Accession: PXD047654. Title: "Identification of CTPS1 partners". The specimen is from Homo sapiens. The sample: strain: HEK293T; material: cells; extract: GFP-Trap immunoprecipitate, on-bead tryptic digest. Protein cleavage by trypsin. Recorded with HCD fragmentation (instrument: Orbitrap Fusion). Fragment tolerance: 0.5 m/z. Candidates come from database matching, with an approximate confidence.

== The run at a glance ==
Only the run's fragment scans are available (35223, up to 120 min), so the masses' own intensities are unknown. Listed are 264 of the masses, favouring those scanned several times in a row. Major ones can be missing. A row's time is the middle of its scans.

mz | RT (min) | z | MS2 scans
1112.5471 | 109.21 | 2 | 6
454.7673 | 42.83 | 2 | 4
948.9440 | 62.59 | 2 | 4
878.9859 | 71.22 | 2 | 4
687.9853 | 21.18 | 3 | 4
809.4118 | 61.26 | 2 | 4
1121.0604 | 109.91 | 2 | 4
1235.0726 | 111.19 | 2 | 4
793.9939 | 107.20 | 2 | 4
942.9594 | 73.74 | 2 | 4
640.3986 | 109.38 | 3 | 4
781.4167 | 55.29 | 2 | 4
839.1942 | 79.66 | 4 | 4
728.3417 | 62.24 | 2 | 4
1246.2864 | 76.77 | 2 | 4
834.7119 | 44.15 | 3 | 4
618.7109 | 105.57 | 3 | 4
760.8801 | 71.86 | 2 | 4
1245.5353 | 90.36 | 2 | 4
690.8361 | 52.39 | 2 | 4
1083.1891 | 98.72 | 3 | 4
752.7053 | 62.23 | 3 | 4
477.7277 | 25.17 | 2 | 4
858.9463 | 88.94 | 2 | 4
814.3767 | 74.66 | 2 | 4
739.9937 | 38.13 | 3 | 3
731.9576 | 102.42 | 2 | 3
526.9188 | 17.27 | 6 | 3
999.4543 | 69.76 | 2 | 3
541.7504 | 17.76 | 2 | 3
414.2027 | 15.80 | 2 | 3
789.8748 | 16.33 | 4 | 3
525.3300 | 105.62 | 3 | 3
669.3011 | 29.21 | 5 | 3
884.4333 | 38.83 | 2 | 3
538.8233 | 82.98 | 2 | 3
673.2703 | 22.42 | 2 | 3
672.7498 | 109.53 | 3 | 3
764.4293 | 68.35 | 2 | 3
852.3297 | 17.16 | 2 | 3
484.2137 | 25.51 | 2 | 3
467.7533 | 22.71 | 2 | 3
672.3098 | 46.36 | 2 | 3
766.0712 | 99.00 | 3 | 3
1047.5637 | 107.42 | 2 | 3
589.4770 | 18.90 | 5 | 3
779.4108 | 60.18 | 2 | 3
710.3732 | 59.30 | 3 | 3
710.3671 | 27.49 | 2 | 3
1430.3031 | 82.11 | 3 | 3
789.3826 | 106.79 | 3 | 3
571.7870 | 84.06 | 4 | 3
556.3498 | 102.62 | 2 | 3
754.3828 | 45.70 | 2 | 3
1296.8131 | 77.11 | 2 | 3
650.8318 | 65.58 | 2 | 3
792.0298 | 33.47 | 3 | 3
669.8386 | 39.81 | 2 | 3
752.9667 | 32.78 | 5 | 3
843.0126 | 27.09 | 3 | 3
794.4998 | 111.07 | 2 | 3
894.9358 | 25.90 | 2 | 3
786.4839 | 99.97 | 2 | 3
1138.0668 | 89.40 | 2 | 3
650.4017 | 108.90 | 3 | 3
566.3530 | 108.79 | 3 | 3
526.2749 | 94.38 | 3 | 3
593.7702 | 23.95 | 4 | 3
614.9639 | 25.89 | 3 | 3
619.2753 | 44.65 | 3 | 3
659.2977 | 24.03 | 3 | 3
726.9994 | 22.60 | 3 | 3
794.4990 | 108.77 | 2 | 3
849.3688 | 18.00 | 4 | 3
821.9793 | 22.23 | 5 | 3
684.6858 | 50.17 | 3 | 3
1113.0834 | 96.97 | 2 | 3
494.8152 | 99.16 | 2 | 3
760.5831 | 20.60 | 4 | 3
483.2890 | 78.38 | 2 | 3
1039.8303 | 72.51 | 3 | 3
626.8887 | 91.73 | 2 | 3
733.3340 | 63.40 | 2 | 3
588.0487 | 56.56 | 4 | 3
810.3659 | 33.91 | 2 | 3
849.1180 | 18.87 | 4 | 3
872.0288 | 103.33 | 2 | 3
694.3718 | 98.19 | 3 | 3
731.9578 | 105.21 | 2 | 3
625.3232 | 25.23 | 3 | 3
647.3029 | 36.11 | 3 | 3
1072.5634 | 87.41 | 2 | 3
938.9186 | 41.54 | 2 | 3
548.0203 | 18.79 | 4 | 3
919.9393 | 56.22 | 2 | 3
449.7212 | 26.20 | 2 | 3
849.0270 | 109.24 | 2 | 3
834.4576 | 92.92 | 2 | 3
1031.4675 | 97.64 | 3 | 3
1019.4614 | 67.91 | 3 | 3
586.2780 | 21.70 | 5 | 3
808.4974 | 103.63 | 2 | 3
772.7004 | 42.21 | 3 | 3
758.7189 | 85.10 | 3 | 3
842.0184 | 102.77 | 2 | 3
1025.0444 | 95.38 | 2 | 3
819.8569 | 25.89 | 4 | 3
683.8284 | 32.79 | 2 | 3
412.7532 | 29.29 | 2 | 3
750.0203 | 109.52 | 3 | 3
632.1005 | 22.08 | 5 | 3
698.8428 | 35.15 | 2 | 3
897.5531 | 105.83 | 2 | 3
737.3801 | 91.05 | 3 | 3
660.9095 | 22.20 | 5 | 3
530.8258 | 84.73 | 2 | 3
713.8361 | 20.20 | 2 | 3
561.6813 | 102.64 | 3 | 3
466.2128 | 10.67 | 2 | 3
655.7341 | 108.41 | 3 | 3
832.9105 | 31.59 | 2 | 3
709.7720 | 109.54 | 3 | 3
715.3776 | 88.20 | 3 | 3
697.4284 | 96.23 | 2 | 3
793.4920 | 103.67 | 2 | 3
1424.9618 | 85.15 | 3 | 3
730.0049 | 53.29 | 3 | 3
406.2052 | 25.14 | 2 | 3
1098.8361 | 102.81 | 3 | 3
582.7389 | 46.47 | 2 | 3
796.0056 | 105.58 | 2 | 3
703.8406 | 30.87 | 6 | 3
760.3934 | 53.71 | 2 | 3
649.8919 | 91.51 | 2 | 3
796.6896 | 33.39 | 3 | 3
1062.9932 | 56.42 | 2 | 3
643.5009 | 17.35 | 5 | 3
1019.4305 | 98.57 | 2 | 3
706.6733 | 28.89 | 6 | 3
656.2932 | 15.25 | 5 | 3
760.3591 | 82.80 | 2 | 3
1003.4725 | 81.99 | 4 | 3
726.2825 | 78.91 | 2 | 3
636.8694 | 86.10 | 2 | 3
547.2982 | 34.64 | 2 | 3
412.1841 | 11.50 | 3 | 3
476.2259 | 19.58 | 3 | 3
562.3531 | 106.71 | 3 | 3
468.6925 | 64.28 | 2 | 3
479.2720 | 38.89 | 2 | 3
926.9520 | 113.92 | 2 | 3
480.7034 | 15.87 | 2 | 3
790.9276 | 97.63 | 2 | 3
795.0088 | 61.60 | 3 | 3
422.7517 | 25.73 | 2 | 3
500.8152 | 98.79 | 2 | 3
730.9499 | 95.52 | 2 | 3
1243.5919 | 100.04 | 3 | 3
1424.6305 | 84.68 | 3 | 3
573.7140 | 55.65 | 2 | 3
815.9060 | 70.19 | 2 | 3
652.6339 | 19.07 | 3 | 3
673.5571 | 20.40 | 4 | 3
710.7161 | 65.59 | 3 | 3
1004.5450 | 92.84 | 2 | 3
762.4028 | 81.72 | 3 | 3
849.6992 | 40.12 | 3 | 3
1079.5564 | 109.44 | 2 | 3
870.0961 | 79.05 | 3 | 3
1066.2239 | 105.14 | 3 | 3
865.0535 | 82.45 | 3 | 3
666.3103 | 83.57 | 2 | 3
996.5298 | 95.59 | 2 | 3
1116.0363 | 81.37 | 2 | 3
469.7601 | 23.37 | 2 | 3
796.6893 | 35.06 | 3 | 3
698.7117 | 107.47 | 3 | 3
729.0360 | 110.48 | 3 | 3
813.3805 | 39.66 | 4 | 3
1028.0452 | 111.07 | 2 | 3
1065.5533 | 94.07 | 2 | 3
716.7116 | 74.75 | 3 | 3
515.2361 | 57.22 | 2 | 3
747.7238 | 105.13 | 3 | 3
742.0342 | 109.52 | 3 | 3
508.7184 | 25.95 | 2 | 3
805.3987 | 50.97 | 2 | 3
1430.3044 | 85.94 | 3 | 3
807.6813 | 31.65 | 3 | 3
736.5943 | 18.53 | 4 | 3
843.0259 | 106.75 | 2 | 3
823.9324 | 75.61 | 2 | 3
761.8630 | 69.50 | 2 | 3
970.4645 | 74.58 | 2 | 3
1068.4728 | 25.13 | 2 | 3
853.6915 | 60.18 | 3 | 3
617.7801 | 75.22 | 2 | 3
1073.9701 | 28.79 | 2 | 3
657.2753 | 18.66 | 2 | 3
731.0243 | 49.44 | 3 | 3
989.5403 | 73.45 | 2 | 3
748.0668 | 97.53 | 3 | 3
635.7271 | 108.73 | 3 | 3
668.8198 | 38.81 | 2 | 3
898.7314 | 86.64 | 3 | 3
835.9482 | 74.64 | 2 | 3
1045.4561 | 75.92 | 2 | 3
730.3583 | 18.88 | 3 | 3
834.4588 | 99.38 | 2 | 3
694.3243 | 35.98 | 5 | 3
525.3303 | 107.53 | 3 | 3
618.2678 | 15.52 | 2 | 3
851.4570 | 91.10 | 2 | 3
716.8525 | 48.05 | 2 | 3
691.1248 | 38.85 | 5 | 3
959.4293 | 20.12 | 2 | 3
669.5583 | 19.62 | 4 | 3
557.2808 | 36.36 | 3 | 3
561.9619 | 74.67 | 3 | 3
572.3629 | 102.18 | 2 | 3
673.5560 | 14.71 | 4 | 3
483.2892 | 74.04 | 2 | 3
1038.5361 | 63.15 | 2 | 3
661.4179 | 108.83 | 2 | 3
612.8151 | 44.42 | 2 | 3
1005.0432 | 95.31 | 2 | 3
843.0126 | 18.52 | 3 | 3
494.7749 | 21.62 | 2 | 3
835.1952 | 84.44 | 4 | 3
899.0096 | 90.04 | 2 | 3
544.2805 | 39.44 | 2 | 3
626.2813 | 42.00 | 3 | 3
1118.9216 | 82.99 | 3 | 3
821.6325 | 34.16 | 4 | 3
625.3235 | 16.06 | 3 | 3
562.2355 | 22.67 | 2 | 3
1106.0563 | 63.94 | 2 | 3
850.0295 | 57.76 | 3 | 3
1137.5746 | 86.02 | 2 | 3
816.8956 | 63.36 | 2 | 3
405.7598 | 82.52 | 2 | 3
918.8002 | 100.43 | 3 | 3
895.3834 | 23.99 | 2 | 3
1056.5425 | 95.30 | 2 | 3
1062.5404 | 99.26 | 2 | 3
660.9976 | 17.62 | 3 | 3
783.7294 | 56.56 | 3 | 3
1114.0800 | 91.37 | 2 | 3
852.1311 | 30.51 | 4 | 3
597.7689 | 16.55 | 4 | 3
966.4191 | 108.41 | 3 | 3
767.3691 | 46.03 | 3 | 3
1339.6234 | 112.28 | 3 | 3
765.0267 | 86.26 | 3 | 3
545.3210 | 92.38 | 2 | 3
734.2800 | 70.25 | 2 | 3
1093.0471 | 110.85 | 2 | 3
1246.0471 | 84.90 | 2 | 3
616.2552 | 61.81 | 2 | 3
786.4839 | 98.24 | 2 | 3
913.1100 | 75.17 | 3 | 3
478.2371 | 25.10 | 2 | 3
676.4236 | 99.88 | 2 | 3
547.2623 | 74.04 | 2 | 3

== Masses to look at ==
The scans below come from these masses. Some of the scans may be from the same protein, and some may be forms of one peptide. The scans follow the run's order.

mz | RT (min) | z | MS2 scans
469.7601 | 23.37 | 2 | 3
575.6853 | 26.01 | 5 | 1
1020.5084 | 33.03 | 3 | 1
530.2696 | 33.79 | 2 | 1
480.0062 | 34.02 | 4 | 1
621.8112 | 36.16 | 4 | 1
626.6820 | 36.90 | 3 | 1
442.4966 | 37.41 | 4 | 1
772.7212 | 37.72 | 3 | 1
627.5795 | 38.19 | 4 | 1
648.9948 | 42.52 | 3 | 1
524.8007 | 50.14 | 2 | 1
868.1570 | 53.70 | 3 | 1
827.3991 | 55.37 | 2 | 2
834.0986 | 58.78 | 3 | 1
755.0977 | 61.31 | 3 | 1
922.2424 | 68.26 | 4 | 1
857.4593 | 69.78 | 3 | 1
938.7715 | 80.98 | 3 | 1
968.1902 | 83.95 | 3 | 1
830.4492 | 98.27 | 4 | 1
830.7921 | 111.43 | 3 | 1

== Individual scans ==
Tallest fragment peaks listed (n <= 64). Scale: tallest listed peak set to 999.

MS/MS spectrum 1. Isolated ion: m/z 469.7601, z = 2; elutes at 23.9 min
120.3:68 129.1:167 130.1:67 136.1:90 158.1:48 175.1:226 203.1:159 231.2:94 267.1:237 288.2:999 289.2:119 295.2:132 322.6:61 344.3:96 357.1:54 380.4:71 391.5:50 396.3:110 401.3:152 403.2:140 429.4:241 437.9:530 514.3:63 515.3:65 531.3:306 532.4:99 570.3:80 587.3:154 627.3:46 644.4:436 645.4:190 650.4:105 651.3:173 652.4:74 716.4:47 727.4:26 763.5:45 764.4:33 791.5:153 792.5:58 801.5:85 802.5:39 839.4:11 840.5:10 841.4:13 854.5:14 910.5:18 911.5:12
Candidates, best first:
1) M[+15.9949]FLKDLR, probability 99%
Assignments: 158.1 is y1-NH3 | 175.1 is y1 | 267.1 is a2 | 288.2 is y2 | 295.2 is b2 | 380.4 is a3 | 396.3 is y6++ | 403.2 is y3 | 514.3 is y4-NH3 | 531.3 is y4 | 532.4 is y4 M+1 | 627.3 is y5-NH3 | 644.4 is y5 | 645.4 is y5 M+1 | 651.3 is b5 | 652.4 is b5 M+1 | 764.4 is b6 | 791.5 is y6 | 792.5 is y6 M+1

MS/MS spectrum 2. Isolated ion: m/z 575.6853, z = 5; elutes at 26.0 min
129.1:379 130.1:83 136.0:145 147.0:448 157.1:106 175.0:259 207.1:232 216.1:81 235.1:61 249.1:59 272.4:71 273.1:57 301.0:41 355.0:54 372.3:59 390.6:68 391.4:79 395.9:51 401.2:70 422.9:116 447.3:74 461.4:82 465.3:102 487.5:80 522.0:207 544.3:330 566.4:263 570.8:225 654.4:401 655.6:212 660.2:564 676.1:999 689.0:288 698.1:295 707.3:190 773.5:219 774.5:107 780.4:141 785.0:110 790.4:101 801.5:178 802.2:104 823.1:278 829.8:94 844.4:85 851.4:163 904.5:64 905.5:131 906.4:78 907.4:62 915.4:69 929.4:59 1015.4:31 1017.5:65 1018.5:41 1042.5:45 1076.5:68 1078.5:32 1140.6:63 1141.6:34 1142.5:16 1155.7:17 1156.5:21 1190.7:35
Candidates, best first:
1) SSSFNTGRIEHLYKNPQAHIEGNM[+15.9949]K, probability 99%
Assignments: 129.1 is y1-H2O | 136.0 is imm(Y) | 147.0 is y1 | 157.1 is b2-H2O | 175.0 is b2 | 422.9 is y7++ | 447.3 is y4-H2O | 465.3 is y4 | 570.8 is y10++ | 654.4 is b17+++ | 707.3 is y6 | 773.5 is y13++ | 785.0 is y20+++ | 823.1 is b22+++ or y21+++ | 829.8 is y14++ | 844.4 is y7 | 915.4 is y8 | 1140.6 is y10 | 1141.6 is y10 M+1

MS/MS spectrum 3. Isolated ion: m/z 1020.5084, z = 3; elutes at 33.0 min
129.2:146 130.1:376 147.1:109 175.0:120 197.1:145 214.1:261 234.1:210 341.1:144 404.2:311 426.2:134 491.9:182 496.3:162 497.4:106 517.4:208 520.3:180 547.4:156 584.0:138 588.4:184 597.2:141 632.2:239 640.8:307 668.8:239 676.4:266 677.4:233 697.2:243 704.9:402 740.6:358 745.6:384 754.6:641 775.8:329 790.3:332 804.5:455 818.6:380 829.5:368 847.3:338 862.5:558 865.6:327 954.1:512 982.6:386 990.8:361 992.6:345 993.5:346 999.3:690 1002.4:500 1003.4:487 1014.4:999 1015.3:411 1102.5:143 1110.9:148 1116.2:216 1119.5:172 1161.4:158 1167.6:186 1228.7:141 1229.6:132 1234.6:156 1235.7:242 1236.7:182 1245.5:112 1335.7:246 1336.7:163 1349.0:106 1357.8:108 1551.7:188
Candidates, best first:
1) GRPGQTGKEALGQAGVSETDNSSQDALGLSK with an M+1 precursor, probability 99%
Assignments: 129.2 is y1-H2O | 147.1 is y1 | 197.1 is b2-NH3 | 214.1 is b2 | 234.1 is y2 | 404.2 is y4 | 491.9 is b10++ | 496.3 is b5 | 517.4 is y5 | 588.4 is y6 | 597.2 is b6 | 640.8 is b13++ | 676.4 is b14++ | 704.9 is b15++ | 745.6 is b16-H2O++ | 754.6 is b16++ | 862.5 is b18++ | 954.1 is y19++ | 982.6 is y20++ or b10 | 1014.4 is precursor-H2O+++ | 1102.5 is y11-NH3 | 1119.5 is y11 | 1234.6 is y12 | 1335.7 is y13 | 1336.7 is y13 M+1 | 1551.7 is y15

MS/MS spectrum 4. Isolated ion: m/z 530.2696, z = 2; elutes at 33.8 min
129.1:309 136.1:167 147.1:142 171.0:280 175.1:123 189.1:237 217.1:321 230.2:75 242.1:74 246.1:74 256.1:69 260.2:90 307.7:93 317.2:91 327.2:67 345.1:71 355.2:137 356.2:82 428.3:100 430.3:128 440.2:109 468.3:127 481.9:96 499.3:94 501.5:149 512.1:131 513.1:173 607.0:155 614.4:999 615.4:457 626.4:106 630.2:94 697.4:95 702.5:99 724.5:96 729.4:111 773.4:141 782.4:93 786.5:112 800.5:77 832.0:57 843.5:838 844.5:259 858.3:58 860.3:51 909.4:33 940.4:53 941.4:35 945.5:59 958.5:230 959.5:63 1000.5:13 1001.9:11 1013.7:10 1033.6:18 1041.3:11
Candidates, best first:
1) TDGGDPSGLLK, probability 99%
Assignments: 129.1 is y1-H2O | 147.1 is y1 | 189.1 is a2 | 217.1 is b2 | 242.1 is y2-H2O | 246.1 is a3 | 256.1 is b3-H2O | 260.2 is y2 | 307.7 is y6++ | 355.2 is y3-H2O | 430.3 is y4 | 499.3 is y5-H2O | 614.4 is y6 | 615.4 is y6 M+1 | 630.2 is b7 | 729.4 is y7 | 782.4 is b9-H2O | 786.5 is y8 | 800.5 is b9 | 843.5 is y9 | 844.5 is y9 M+1 | 940.4 is y10-H2O | 958.5 is y10 | 959.5 is y10 M+1

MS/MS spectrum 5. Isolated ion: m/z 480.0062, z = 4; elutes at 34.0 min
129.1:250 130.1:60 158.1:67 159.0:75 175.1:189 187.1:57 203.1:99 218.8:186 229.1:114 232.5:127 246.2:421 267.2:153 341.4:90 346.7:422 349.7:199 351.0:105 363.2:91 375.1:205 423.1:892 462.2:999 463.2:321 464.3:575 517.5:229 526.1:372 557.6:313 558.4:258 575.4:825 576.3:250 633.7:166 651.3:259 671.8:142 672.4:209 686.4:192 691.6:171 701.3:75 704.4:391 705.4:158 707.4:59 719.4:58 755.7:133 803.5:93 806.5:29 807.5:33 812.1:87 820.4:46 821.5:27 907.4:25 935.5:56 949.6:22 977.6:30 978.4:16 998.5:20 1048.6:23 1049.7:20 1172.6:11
Candidates, best first:
1) M[+15.9949]FLKDLRGHVELSEAR, probability 99%
Assignments: 158.1 is y1-NH3 | 175.1 is y1 | 229.1 is y2-NH3 | 246.2 is y2 | 267.2 is a2 | 375.1 is y3 | 423.1 is y11+++ | 462.2 is y4 | 463.2 is y4 M+1 | 557.6 is b9++ | 575.4 is y5 | 576.3 is y5 M+1 | 633.7 is y11++ | 651.3 is b5 | 671.8 is b11++ | 686.4 is y6-H2O | 691.6 is y12++ | 704.4 is y6 | 705.4 is y6 M+1 | 719.4 is b12-H2O++ | 755.7 is y13++ | 803.5 is y7 | 812.1 is y14++ | 977.6 is b8

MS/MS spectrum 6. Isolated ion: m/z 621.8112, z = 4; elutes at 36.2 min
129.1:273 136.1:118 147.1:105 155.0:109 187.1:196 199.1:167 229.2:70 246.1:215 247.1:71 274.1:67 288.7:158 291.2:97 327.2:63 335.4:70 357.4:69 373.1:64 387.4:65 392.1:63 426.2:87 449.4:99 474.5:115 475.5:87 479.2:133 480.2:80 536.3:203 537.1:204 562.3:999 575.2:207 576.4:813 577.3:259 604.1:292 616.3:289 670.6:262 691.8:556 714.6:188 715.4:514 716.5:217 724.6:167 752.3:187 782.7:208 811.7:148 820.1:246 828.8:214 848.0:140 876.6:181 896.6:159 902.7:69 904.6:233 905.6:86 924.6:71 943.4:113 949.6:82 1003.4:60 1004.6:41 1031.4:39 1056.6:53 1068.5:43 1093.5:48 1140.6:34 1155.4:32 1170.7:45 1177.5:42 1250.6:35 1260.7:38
Candidates, best first:
1) KTLTDGVLDINHEQENTPSTSGK, probability 99%
Assignments: 129.1 is y1-H2O | 147.1 is y1 | 187.1 is y2-NH3 | 274.1 is y3-NH3 | 288.7 is y6++ | 291.2 is y3 | 392.1 is y4 | 426.2 is b4-H2O | 479.2 is y5 | 576.4 is y6 | 577.3 is y6 M+1 | 616.3 is b6 | 715.4 is b7 | 716.5 is b7 M+1 | 820.1 is y15-H2O++ | 828.8 is y15++ or b8 | 876.6 is y16-H2O++ | 904.6 is b16++ | 943.4 is b9 | 1003.4 is b18++ | 1056.6 is b10 | 1170.7 is b11 | 1177.5 is y11

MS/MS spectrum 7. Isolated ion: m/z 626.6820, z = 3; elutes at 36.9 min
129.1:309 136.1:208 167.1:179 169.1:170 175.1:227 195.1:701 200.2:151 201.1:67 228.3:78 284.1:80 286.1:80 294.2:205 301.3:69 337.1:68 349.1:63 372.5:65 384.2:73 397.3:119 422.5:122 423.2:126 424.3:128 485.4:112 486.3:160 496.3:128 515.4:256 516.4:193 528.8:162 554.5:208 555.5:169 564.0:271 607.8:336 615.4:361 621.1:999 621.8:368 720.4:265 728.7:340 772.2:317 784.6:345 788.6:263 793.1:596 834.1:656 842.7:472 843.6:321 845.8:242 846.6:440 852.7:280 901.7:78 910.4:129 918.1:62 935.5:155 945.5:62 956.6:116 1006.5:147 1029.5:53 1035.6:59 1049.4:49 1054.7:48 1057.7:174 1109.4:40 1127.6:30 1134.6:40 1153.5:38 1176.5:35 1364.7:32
Candidates, best first:
1) GHVELSEARLRDVLQR, probability 99%
Assignments: 167.1 is a2 | 175.1 is y1 | 195.1 is b2 | 286.1 is y2-NH3 | 294.2 is b3 | 423.2 is b4 | 486.3 is y12+++ | 515.4 is y4 | 528.8 is y8++ | 564.0 is y9++ | 607.8 is y15+++ | 621.1 is precursor-H2O+++ | 728.7 is y12++ | 788.6 is b14++ | 793.1 is y13++ | 842.7 is y14++ | 852.7 is b15++

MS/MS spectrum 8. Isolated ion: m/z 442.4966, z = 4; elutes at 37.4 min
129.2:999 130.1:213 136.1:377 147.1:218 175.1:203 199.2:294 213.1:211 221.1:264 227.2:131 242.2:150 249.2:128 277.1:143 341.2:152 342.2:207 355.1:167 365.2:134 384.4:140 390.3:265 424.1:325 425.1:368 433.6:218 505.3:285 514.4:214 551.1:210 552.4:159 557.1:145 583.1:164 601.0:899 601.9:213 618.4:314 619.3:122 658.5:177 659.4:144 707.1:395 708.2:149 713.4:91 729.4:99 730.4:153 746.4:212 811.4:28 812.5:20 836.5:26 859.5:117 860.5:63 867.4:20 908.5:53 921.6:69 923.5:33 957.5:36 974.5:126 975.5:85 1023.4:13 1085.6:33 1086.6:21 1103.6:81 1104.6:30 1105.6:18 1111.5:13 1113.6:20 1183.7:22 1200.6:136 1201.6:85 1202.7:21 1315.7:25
Candidates, best first:
1) IIKPDPEDLQLDKSR, probability 99%
Assignments: 175.1 is y1 | 199.2 is a2 | 227.2 is b2 | 390.3 is y3 | 505.3 is y4 | 514.4 is y13+++ | 552.4 is y9++ | 601.0 is y10++ | 618.4 is y5 | 619.3 is y5 M+1 | 658.5 is y11++ | 707.1 is y12++ | 729.4 is y6-NH3 | 746.4 is y6 | 859.5 is y7 | 860.5 is y7 M+1 | 908.5 is b8 | 957.5 is y8-NH3 | 974.5 is y8 | 975.5 is y8 M+1 | 1085.6 is y9-H2O | 1086.6 is y9-H2O M+1 | 1103.6 is y9 | 1104.6 is y9 M+1 | 1183.7 is y10-NH3 | 1200.6 is y10 | 1201.6 is y10 M+1 | 1315.7 is y11

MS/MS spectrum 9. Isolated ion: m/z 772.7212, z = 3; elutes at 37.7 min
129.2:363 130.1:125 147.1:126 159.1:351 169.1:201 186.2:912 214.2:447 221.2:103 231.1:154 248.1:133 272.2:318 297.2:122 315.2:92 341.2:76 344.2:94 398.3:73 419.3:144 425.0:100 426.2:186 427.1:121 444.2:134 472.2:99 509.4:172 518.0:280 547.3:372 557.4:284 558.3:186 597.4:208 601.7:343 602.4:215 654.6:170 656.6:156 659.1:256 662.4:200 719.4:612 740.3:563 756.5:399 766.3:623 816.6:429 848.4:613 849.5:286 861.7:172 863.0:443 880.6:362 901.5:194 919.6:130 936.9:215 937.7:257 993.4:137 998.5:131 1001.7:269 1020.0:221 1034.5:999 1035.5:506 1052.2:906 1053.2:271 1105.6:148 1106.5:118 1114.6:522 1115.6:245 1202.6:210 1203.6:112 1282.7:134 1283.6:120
Candidates, best first:
1) NVTELKLSDNPAWEGDKGNTK, probability 99%
Assignments: 129.2 is y1-H2O | 147.1 is y1 | 159.1 is imm(W) | 186.2 is a2 | 214.2 is b2 | 231.1 is y2-NH3 | 248.1 is y2 | 297.2 is b3-H2O | 315.2 is b3 | 344.2 is y3-H2O | 419.3 is y4 | 425.0 is y8++ | 426.2 is b4-H2O | 444.2 is b4 | 518.0 is y9++ | 547.3 is y5 | 557.4 is b5 | 597.4 is b11-H2O++ | 601.7 is y11++ | 659.1 is y12++ | 662.4 is y6 | 719.4 is y7 | 816.6 is y15++ | 848.4 is y8 | 849.5 is y8 M+1 | 880.6 is y16++ | 936.9 is y17++ | 1001.7 is y18++ | 1034.5 is y9 | 1035.5 is y9 M+1 | 1052.2 is y19++ | 1105.6 is y10 | 1106.5 is y10 M+1 | 1114.6 is b10 | 1115.6 is b10 M+1 | 1202.6 is y11 | 1203.6 is y11 M+1 | 1282.7 is b12 | 1283.6 is b12 M+1

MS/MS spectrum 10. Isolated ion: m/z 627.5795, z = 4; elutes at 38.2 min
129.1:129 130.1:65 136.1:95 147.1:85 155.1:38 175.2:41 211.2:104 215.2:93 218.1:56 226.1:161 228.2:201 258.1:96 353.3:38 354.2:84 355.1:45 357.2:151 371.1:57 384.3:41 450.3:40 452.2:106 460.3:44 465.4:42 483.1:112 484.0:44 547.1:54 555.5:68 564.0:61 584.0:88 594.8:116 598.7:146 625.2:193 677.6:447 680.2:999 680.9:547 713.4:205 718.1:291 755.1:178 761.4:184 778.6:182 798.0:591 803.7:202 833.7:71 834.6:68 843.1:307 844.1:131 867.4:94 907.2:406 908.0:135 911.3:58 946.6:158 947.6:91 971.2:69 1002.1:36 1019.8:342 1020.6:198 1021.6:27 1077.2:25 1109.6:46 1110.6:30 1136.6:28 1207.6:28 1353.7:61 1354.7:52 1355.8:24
Candidates, best first:
1) VQEIPQKETTPFYPRSPYGAAK, probability 99%
Assignments: 129.1 is y1-H2O | 136.1 is imm(Y) | 147.1 is y1 | 211.2 is b2-NH3 | 218.1 is y2 | 228.2 is b2 | 357.2 is b3 | 452.2 is y12+++ or b4-H2O | 555.5 is y10++ | 677.6 is y12++ | 680.2 is y18+++ | 718.1 is y19+++ | 778.6 is y14++ | 803.7 is y21+++ | 843.1 is y15++ | 907.2 is y16++ | 946.6 is y9 | 947.6 is y9 M+1 | 971.2 is y17++ | 1019.8 is y18++ | 1109.6 is y10 | 1110.6 is y10 M+1 | 1353.7 is y12 | 1354.7 is y12 M+1

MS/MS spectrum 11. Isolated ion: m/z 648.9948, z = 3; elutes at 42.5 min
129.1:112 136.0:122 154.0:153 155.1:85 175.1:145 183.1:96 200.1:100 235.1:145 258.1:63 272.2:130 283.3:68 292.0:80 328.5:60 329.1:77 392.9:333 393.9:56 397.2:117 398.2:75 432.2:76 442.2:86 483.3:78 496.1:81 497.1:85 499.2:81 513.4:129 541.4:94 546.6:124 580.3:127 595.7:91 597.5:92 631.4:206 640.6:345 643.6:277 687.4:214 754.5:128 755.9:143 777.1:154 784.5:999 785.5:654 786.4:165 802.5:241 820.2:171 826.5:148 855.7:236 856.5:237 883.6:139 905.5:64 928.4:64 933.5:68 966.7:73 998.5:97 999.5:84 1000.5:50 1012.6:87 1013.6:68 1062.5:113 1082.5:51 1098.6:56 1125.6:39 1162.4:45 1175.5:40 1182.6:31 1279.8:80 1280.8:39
Candidates, best first:
1) SM[+15.9949]GTGDTPGLEVPSSPLRK, probability 99%
Assignments: 129.1 is y1-H2O | 235.1 is b2 | 292.0 is b3 | 392.9 is y7++ | 432.2 is b5-H2O | 442.2 is y8++ | 513.4 is y4 | 631.4 is y12-H2O++ | 640.6 is y12++ | 687.4 is y6 | 777.1 is y15++ | 784.5 is y7 | 785.5 is y7 M+1 | 820.2 is b9 | 883.6 is y8 | 933.5 is b10 | 1012.6 is y9 | 1013.6 is y9 M+1 | 1062.5 is b11 | 1125.6 is y10 | 1182.6 is y11 | 1279.8 is y12 | 1280.8 is y12 M+1

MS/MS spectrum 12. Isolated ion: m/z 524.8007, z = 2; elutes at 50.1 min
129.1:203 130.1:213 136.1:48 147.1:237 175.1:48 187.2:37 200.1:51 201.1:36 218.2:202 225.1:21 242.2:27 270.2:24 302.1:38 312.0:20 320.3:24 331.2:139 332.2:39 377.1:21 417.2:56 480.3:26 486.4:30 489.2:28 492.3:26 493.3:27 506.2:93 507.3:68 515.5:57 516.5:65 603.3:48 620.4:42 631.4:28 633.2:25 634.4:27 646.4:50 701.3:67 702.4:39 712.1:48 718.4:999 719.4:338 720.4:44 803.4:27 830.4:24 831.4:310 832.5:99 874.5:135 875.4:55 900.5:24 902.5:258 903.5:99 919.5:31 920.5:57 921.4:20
Candidates, best first:
1) RLFWDIAK, probability 99%
Assignments: 129.1 is a1 or y1-H2O | 130.1 is y1-NH3 | 147.1 is y1 | 200.1 is y2-H2O | 218.2 is y2 | 242.2 is a2 | 270.2 is b2 | 331.2 is y3 | 417.2 is b3 | 603.3 is b4 | 701.3 is b5-NH3 | 702.4 is b5-NH3 M+1 | 718.4 is b5 | 719.4 is b5 M+1 | 803.4 is a6 | 831.4 is b6 | 832.5 is b6 M+1 | 874.5 is y7-H2O or a7 | 902.5 is b7 | 903.5 is b7 M+1

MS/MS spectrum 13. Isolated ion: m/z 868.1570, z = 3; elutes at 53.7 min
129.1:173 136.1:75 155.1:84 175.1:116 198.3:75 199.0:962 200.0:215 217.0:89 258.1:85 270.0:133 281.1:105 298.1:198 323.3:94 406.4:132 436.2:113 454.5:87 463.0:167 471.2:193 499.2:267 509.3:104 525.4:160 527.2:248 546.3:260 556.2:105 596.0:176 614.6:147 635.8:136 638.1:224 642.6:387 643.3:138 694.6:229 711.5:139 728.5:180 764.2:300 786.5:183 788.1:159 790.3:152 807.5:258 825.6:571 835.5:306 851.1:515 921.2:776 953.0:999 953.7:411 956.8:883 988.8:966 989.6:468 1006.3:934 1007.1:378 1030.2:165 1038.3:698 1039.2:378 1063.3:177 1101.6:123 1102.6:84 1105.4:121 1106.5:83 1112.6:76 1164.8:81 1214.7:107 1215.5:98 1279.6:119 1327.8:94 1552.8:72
Candidates, best first:
1) RVKPTGSILPPQLLNSPYLHDQK with an M+1 precursor, probability 90%
Assignments: 136.1 is imm(Y) | 258.1 is y2-NH3 | 509.3 is y4-H2O | 525.4 is b10++ | 527.2 is y4 | 638.1 is b12++ | 694.6 is b13++ | 728.5 is y12++ | 825.6 is y14++ | 1038.3 is b19++ | 1101.6 is y9 | 1102.6 is y9 M+1 | 1214.7 is y10 | 1327.8 is y11 | 1552.8 is y13

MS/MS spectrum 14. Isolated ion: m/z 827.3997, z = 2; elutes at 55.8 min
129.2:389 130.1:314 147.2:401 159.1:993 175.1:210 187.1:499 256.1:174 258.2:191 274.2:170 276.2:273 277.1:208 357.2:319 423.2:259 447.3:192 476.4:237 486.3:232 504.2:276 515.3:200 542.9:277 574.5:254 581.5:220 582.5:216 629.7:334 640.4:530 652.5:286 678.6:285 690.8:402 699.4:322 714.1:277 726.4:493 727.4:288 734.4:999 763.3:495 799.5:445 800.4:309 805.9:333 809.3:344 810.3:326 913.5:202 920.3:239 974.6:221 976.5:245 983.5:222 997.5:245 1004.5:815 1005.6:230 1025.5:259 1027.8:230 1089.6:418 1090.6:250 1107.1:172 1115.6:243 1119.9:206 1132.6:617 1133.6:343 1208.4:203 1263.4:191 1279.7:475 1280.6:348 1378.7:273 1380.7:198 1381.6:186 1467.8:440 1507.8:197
Candidates, best first:
1) SVSTFQYDRFFEK, probability 99%
Assignments: 129.2 is y1-H2O | 147.2 is y1 | 159.1 is a2 | 187.1 is b2 | 256.1 is b3-H2O | 258.2 is y2-H2O | 274.2 is b3 | 276.2 is y2 | 357.2 is b4-H2O | 423.2 is y3 | 504.2 is b5-H2O | 542.9 is b9++ | 640.4 is y9++ | 690.8 is y10++ | 726.4 is y5 | 727.4 is y5 M+1 | 734.4 is y11++ | 1004.5 is y7 | 1005.6 is y7 M+1 | 1115.6 is y8-NH3 | 1132.6 is y8 | 1133.6 is y8 M+1 | 1279.7 is y9 | 1280.6 is y9 M+1 | 1378.7 is b11 | 1380.7 is y10 | 1381.6 is y10 M+1 | 1467.8 is y11 | 1507.8 is b12

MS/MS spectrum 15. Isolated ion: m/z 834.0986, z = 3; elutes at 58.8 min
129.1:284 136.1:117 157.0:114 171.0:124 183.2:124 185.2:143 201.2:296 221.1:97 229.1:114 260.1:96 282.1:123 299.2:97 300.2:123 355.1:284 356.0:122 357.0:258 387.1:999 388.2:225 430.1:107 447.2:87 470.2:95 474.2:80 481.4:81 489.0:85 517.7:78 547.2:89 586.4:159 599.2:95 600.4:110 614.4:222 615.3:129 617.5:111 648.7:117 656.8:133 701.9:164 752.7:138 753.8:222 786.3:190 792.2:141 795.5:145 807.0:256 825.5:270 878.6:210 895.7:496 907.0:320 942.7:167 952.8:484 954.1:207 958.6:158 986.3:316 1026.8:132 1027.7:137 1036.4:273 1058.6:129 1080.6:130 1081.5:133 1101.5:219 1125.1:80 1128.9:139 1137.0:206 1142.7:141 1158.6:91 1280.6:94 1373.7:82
Against scan 4, the neutral mass is about 1440.75 Da heavier. Shared peaks include scan 4's y2, y6 and y10.
Candidates, best first:
1) EVAETSAGPSVVSVKTDGGDPSGLLK, probability 99%
Assignments: 129.1 is y1-H2O | 201.2 is a2 | 229.1 is b2 | 260.1 is y2 | 282.1 is b3-H2O | 300.2 is b3 | 586.4 is y18+++ | 614.4 is y6 | 617.5 is b6 | 786.3 is y8 or y16++ | 878.6 is y18++ | 907.0 is y19++ | 942.7 is y20++ | 958.6 is y10 | 986.3 is y21++ | 1036.4 is b22++ or y22++ | 1101.5 is y23++ | 1137.0 is y24++ | 1373.7 is y14

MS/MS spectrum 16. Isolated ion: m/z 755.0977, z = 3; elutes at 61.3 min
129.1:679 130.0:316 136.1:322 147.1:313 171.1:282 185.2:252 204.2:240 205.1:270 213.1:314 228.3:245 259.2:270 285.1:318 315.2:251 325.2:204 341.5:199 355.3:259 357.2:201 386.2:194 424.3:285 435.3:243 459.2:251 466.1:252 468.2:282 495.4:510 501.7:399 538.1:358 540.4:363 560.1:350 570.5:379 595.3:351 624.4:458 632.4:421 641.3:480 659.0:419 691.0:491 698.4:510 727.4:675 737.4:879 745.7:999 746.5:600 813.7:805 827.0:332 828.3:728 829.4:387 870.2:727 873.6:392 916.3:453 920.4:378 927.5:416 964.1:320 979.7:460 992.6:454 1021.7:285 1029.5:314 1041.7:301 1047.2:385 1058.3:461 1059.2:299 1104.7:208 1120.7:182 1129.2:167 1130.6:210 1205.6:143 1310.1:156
Candidates, best first:
1) VAPSAVLGPNVSIGKGVTVGEGVR, probability 90%
Assignments: 171.1 is b2 | 259.2 is y5++ | 355.3 is b4 | 698.4 is y22+++ | 813.7 is y17++ | 870.2 is y18++ | 873.6 is y9 | 1047.2 is y22++ | 1205.6 is b13

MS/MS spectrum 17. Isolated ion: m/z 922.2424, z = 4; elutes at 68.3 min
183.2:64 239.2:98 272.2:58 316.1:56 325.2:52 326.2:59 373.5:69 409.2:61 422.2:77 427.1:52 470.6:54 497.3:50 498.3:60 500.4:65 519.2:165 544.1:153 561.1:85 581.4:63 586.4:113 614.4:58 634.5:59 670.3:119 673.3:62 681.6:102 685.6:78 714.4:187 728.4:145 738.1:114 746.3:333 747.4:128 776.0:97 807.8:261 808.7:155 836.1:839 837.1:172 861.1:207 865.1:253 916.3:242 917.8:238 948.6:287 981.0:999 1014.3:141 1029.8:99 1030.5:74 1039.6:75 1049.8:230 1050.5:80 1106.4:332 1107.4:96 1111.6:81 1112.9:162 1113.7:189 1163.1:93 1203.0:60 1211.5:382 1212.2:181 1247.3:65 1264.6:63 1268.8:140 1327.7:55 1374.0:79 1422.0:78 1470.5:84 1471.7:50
Candidates, best first:
1) THSTATM[+15.9949]PPPINPILASLQHNSILTPTRVSSSATK with an M+1 precursor, probability 85%
2) anything else, probability 15%
Assignments: 239.2 is b2 | 326.2 is b3 | 409.2 is b4-H2O | 422.2 is b8++ | 427.1 is b4 | 498.3 is b5 | 519.2 is b10++ | 581.4 is b6-H2O | 681.6 is b13++ | 728.4 is b7-H2O | 738.1 is b14++ or y21+++ | 746.3 is b7 | 747.4 is b7 M+1 | 776.0 is b22+++ | 916.3 is y26+++ | 917.8 is precursor-H2O++++ | 948.6 is y27+++ | 981.0 is y28+++ | 1014.3 is y19++ | 1029.8 is y29+++ | 1049.8 is y20++ | 1106.4 is y21++ | 1163.1 is b22++ or y22++ | 1211.5 is y23++ | 1264.6 is b12 | 1422.0 is y27++ | 1470.5 is y28++

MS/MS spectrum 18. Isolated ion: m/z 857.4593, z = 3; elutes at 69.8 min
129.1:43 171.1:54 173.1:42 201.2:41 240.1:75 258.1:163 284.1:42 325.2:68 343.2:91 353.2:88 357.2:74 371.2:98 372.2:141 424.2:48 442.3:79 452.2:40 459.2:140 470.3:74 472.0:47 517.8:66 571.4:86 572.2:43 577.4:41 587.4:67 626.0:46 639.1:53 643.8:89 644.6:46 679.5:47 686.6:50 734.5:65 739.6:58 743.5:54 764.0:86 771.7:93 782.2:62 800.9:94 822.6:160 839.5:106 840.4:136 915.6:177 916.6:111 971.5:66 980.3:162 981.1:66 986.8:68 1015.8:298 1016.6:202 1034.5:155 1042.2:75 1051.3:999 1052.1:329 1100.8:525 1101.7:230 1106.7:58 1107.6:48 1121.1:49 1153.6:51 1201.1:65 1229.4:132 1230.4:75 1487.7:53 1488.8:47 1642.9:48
Candidates, best first:
1) LGSLVAAEWRPEEGFVELKSPAGK, probability 99%
Assignments: 129.1 is y1-H2O | 171.1 is b2 | 240.1 is b3-H2O | 258.1 is b3 | 343.2 is a4 | 353.2 is b4-H2O | 371.2 is b4 | 372.2 is y4 | 452.2 is b5-H2O | 459.2 is y5 | 470.3 is b5 | 587.4 is y6 | 771.7 is y21+++ | 800.9 is y22+++ | 822.6 is y15++ | 915.6 is y16++ | 980.3 is y17++ | 1015.8 is y18++ | 1042.2 is y19-H2O++ | 1051.3 is y19++ | 1100.8 is y20++ | 1229.4 is y23++ | 1487.7 is y14 | 1488.8 is y14 M+1 | 1642.9 is b15

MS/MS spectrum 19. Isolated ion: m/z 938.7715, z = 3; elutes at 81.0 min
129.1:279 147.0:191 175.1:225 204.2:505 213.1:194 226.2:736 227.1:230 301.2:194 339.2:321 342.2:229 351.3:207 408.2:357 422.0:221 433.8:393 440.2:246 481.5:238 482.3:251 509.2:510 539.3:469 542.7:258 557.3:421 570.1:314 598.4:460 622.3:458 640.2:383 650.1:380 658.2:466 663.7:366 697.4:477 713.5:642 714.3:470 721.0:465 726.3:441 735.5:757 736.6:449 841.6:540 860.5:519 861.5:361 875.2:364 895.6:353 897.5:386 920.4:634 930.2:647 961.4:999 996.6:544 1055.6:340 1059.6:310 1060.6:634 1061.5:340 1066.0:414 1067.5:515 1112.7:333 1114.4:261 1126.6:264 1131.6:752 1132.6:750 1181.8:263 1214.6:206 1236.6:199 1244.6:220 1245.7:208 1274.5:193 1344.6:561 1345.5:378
Candidates, best first:
1) SGPSEVTGSDASGPDPQLAVTM[+15.9949]GFTGFGK with an M+1 precursor, probability 99%
Assignments: 129.1 is y1-H2O | 147.0 is y1 | 204.2 is y2 | 301.2 is a4 | 351.3 is y3 | 408.2 is y4 | 440.2 is b5-H2O | 481.5 is y9++ | 509.2 is y5 | 557.3 is b6 | 658.2 is b7 | 713.5 is y7 | 735.5 is y14++ | 841.6 is y16++ | 860.5 is y8 | 861.5 is y8 M+1 | 961.4 is y9 | 1060.6 is y10 | 1061.5 is y10 M+1 | 1114.4 is b13-H2O or y11-NH3 | 1131.6 is y11 | 1244.6 is y12 | 1245.7 is y12 M+1 | 1344.6 is b15 | 1345.5 is b15 M+1

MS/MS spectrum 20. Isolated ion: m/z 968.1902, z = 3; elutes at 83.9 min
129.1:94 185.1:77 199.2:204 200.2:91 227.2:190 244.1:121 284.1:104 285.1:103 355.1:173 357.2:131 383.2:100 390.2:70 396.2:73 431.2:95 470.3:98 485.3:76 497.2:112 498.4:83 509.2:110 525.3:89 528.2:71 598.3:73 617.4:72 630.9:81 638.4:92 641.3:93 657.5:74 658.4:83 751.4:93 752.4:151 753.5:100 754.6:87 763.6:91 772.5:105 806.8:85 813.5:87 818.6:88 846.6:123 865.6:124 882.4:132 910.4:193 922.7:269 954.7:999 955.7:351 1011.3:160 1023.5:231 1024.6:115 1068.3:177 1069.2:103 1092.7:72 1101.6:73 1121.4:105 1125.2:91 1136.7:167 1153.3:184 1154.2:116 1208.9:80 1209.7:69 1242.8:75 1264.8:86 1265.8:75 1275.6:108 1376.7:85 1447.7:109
Candidates, best first:
1) LLQDQGLNIPSVVNFQIISTYKHM[+15.9949]K, probability 99%
Assignments: 129.1 is y1-H2O | 199.2 is a2 | 227.2 is b2 | 355.1 is b3 | 431.2 is y3 | 470.3 is b4 | 598.3 is b5 | 630.9 is b12-H2O++ or y16-H2O+++ | 751.4 is b7-NH3 | 763.6 is y12++ | 882.4 is b8 | 910.4 is y7 | 954.7 is y16++ | 1011.3 is y17++ | 1023.5 is y8 | 1024.6 is y8 M+1 | 1068.3 is y18++ | 1092.7 is b10 | 1136.7 is y9 | 1153.3 is y20++ | 1264.8 is y10 | 1265.8 is y10 M+1

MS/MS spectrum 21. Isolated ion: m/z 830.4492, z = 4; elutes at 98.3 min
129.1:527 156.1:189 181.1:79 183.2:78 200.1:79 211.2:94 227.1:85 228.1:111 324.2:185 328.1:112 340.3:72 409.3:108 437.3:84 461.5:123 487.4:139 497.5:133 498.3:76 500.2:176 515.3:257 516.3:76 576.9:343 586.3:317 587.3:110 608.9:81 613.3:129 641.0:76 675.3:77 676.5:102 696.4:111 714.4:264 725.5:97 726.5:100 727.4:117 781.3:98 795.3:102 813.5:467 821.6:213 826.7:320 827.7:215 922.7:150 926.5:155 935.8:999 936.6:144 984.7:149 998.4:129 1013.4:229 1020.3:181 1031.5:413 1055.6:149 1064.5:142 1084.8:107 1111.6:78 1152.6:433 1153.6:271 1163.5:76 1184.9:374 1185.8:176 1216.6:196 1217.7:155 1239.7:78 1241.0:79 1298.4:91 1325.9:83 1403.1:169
Candidates, best first:
1) KVSSLPLLLPYWRDVAEAKPELSLLGDGDH, probability 99%
Assignments: 156.1 is y1 | 200.1 is a2 | 211.2 is b2-NH3 | 228.1 is b2 | 328.1 is y3 | 487.4 is a5 | 500.2 is y5 | 515.3 is b5 | 516.3 is b5 M+1 | 576.9 is y11++ | 613.3 is y6 | 641.0 is y12++ | 676.5 is y13++ | 725.5 is b7 | 726.5 is y7 | 795.3 is y8-H2O | 813.5 is y8 | 821.6 is b8-NH3 | 926.5 is y9 | 935.8 is y25+++ | 984.7 is b17++ | 1020.3 is b18++ | 1031.5 is y28+++ | 1055.6 is y10 | 1064.5 is y29+++ | 1152.6 is y11 | 1153.6 is y11 M+1 | 1184.9 is y21++ | 1241.0 is y22++ | 1403.1 is y25++

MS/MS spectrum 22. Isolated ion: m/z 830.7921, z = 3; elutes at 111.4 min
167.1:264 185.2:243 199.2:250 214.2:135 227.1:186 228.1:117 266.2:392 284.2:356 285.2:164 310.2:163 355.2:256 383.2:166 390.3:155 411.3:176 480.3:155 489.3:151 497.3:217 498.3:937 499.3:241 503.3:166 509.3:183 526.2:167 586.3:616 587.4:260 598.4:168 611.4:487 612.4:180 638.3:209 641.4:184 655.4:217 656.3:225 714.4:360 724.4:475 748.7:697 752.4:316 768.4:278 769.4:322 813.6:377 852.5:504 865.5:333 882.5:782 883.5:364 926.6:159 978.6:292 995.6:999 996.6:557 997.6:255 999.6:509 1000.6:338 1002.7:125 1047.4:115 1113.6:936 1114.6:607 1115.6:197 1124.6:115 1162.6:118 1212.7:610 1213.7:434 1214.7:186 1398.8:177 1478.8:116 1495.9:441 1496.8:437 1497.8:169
Against scan 20, this peptide measures about 412.19 Da lighter. Recurring here: that scan's b2, b3, b5 and b8. Shifted by that mass, divided by the ion's charge: scan 20's y7 to 498.3 (y4 here), y8 to 611.4 (y5 here), y9 to 724.4 (y6 here), y10 to 852.5 (y7 here), y16++ to 748.7 (y13++ here).
Candidates, best first:
1) LLQDQGLNIPSVVNFQIISTYK, probability 99%
Assignments: 199.2 is a2 | 227.1 is b2 | 310.2 is y2 | 355.2 is b3 | 411.3 is y3 | 480.3 is y4-H2O | 498.3 is y4 | 499.3 is y4 M+1 | 598.4 is b5 | 611.4 is y5 | 612.4 is y5 M+1 | 638.3 is b6-NH3 | 655.4 is b6 | 656.3 is y11++ | 724.4 is y6 | 748.7 is y13++ | 768.4 is b7 | 852.5 is y7 | 865.5 is b8-NH3 | 882.5 is b8 | 883.5 is b8 M+1 | 978.6 is b9-NH3 | 995.6 is b9 | 996.6 is b9 M+1 | 999.6 is y8 | 1000.6 is y8 M+1 | 1113.6 is y9 | 1114.6 is y9 M+1 | 1162.6 is b11-NH3 | 1212.7 is y10 | 1213.7 is y10 M+1 | 1398.8 is y12 | 1478.8 is y13-NH3 | 1495.9 is y13 | 1496.8 is y13 M+1

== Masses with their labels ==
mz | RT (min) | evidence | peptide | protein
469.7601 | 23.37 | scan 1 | M[+15.9949]FLKDLR | ZC3HAV1L
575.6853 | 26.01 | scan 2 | SSSFNTGRIEHLYKNPQAHIEGNM[+15.9949]K | GMDS
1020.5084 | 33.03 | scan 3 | GRPGQTGKEALGQAGVSETDNSSQDALGLSK with an M+1 precursor | PPFIA1
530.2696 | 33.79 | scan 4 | TDGGDPSGLLK | ALAS1
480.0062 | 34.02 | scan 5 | M[+15.9949]FLKDLRGHVELSEAR | ZC3HAV1L
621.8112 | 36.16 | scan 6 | KTLTDGVLDINHEQENTPSTSGK | PPFIA1
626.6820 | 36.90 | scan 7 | GHVELSEARLRDVLQR | ZC3HAV1L
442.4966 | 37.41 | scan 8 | IIKPDPEDLQLDKSR | DDX59
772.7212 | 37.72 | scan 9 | NVTELKLSDNPAWEGDKGNTK | RTF2
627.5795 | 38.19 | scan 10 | VQEIPQKETTPFYPRSPYGAAK | GMDS
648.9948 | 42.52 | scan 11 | SM[+15.9949]GTGDTPGLEVPSSPLRK | ZC3HC1
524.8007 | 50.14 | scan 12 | RLFWDIAK | DDX59
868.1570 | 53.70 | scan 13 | RVKPTGSILPPQLLNSPYLHDQK with an M+1 precursor | DDX59
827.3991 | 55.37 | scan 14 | SVSTFQYDRFFEK | ALAS1
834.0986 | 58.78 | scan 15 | EVAETSAGPSVVSVKTDGGDPSGLLK | ALAS1
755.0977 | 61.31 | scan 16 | VAPSAVLGPNVSIGKGVTVGEGVR | GMPPA
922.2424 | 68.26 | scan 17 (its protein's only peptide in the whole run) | THSTATM[+15.9949]PPPINPILASLQHNSILTPTRVSSSATK with an M+1 precursor | UBAP1 (rests on one peptide)
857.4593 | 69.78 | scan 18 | LGSLVAAEWRPEEGFVELKSPAGK | TSEN54
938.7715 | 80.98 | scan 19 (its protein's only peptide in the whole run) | SGPSEVTGSDASGPDPQLAVTM[+15.9949]GFTGFGK with an M+1 precursor | WDR70 (rests on one peptide)
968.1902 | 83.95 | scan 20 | LLQDQGLNIPSVVNFQIISTYKHM[+15.9949]K | ZC3HAV1L
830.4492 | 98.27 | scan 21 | KVSSLPLLLPYWRDVAEAKPELSLLGDGDH | IAH1
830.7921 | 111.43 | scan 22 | LLQDQGLNIPSVVNFQIISTYK | ZC3HAV1L

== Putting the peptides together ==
- Scans 1, 5, 7, 20 and 22: 5 peptides of Zinc finger CCCH-type antiviral protein 1-like (ZC3HAV1L, Q96H79). These scans cover residues 21-43 and 221-245 of its 300 residues.
- Scans 2 and 10: 2 peptides of GDP-mannose 4,6 dehydratase (GMDS, O60547). These scans cover residues 57-81 and 162-183 of its 372 residues.
- Scans 3 and 6: 2 peptides of Liprin-alpha-1 (PPFIA1, Q13136). These scans cover residues 214-236 and 817-847 of its 1202 residues.
- Scans 4, 14 and 15: 3 peptides of 5-aminolevulinate synthase, non-specific, mitochondrial (ALAS1, P13196). These scans cover residues 143-168 and 193-205 of its 640 residues.
- Scans 8, 12 and 13: 3 peptides of Probable ATP-dependent RNA helicase DDX59 (DDX59, Q5T1V6). These scans cover residues 24-38 and 555-585 of its 619 residues.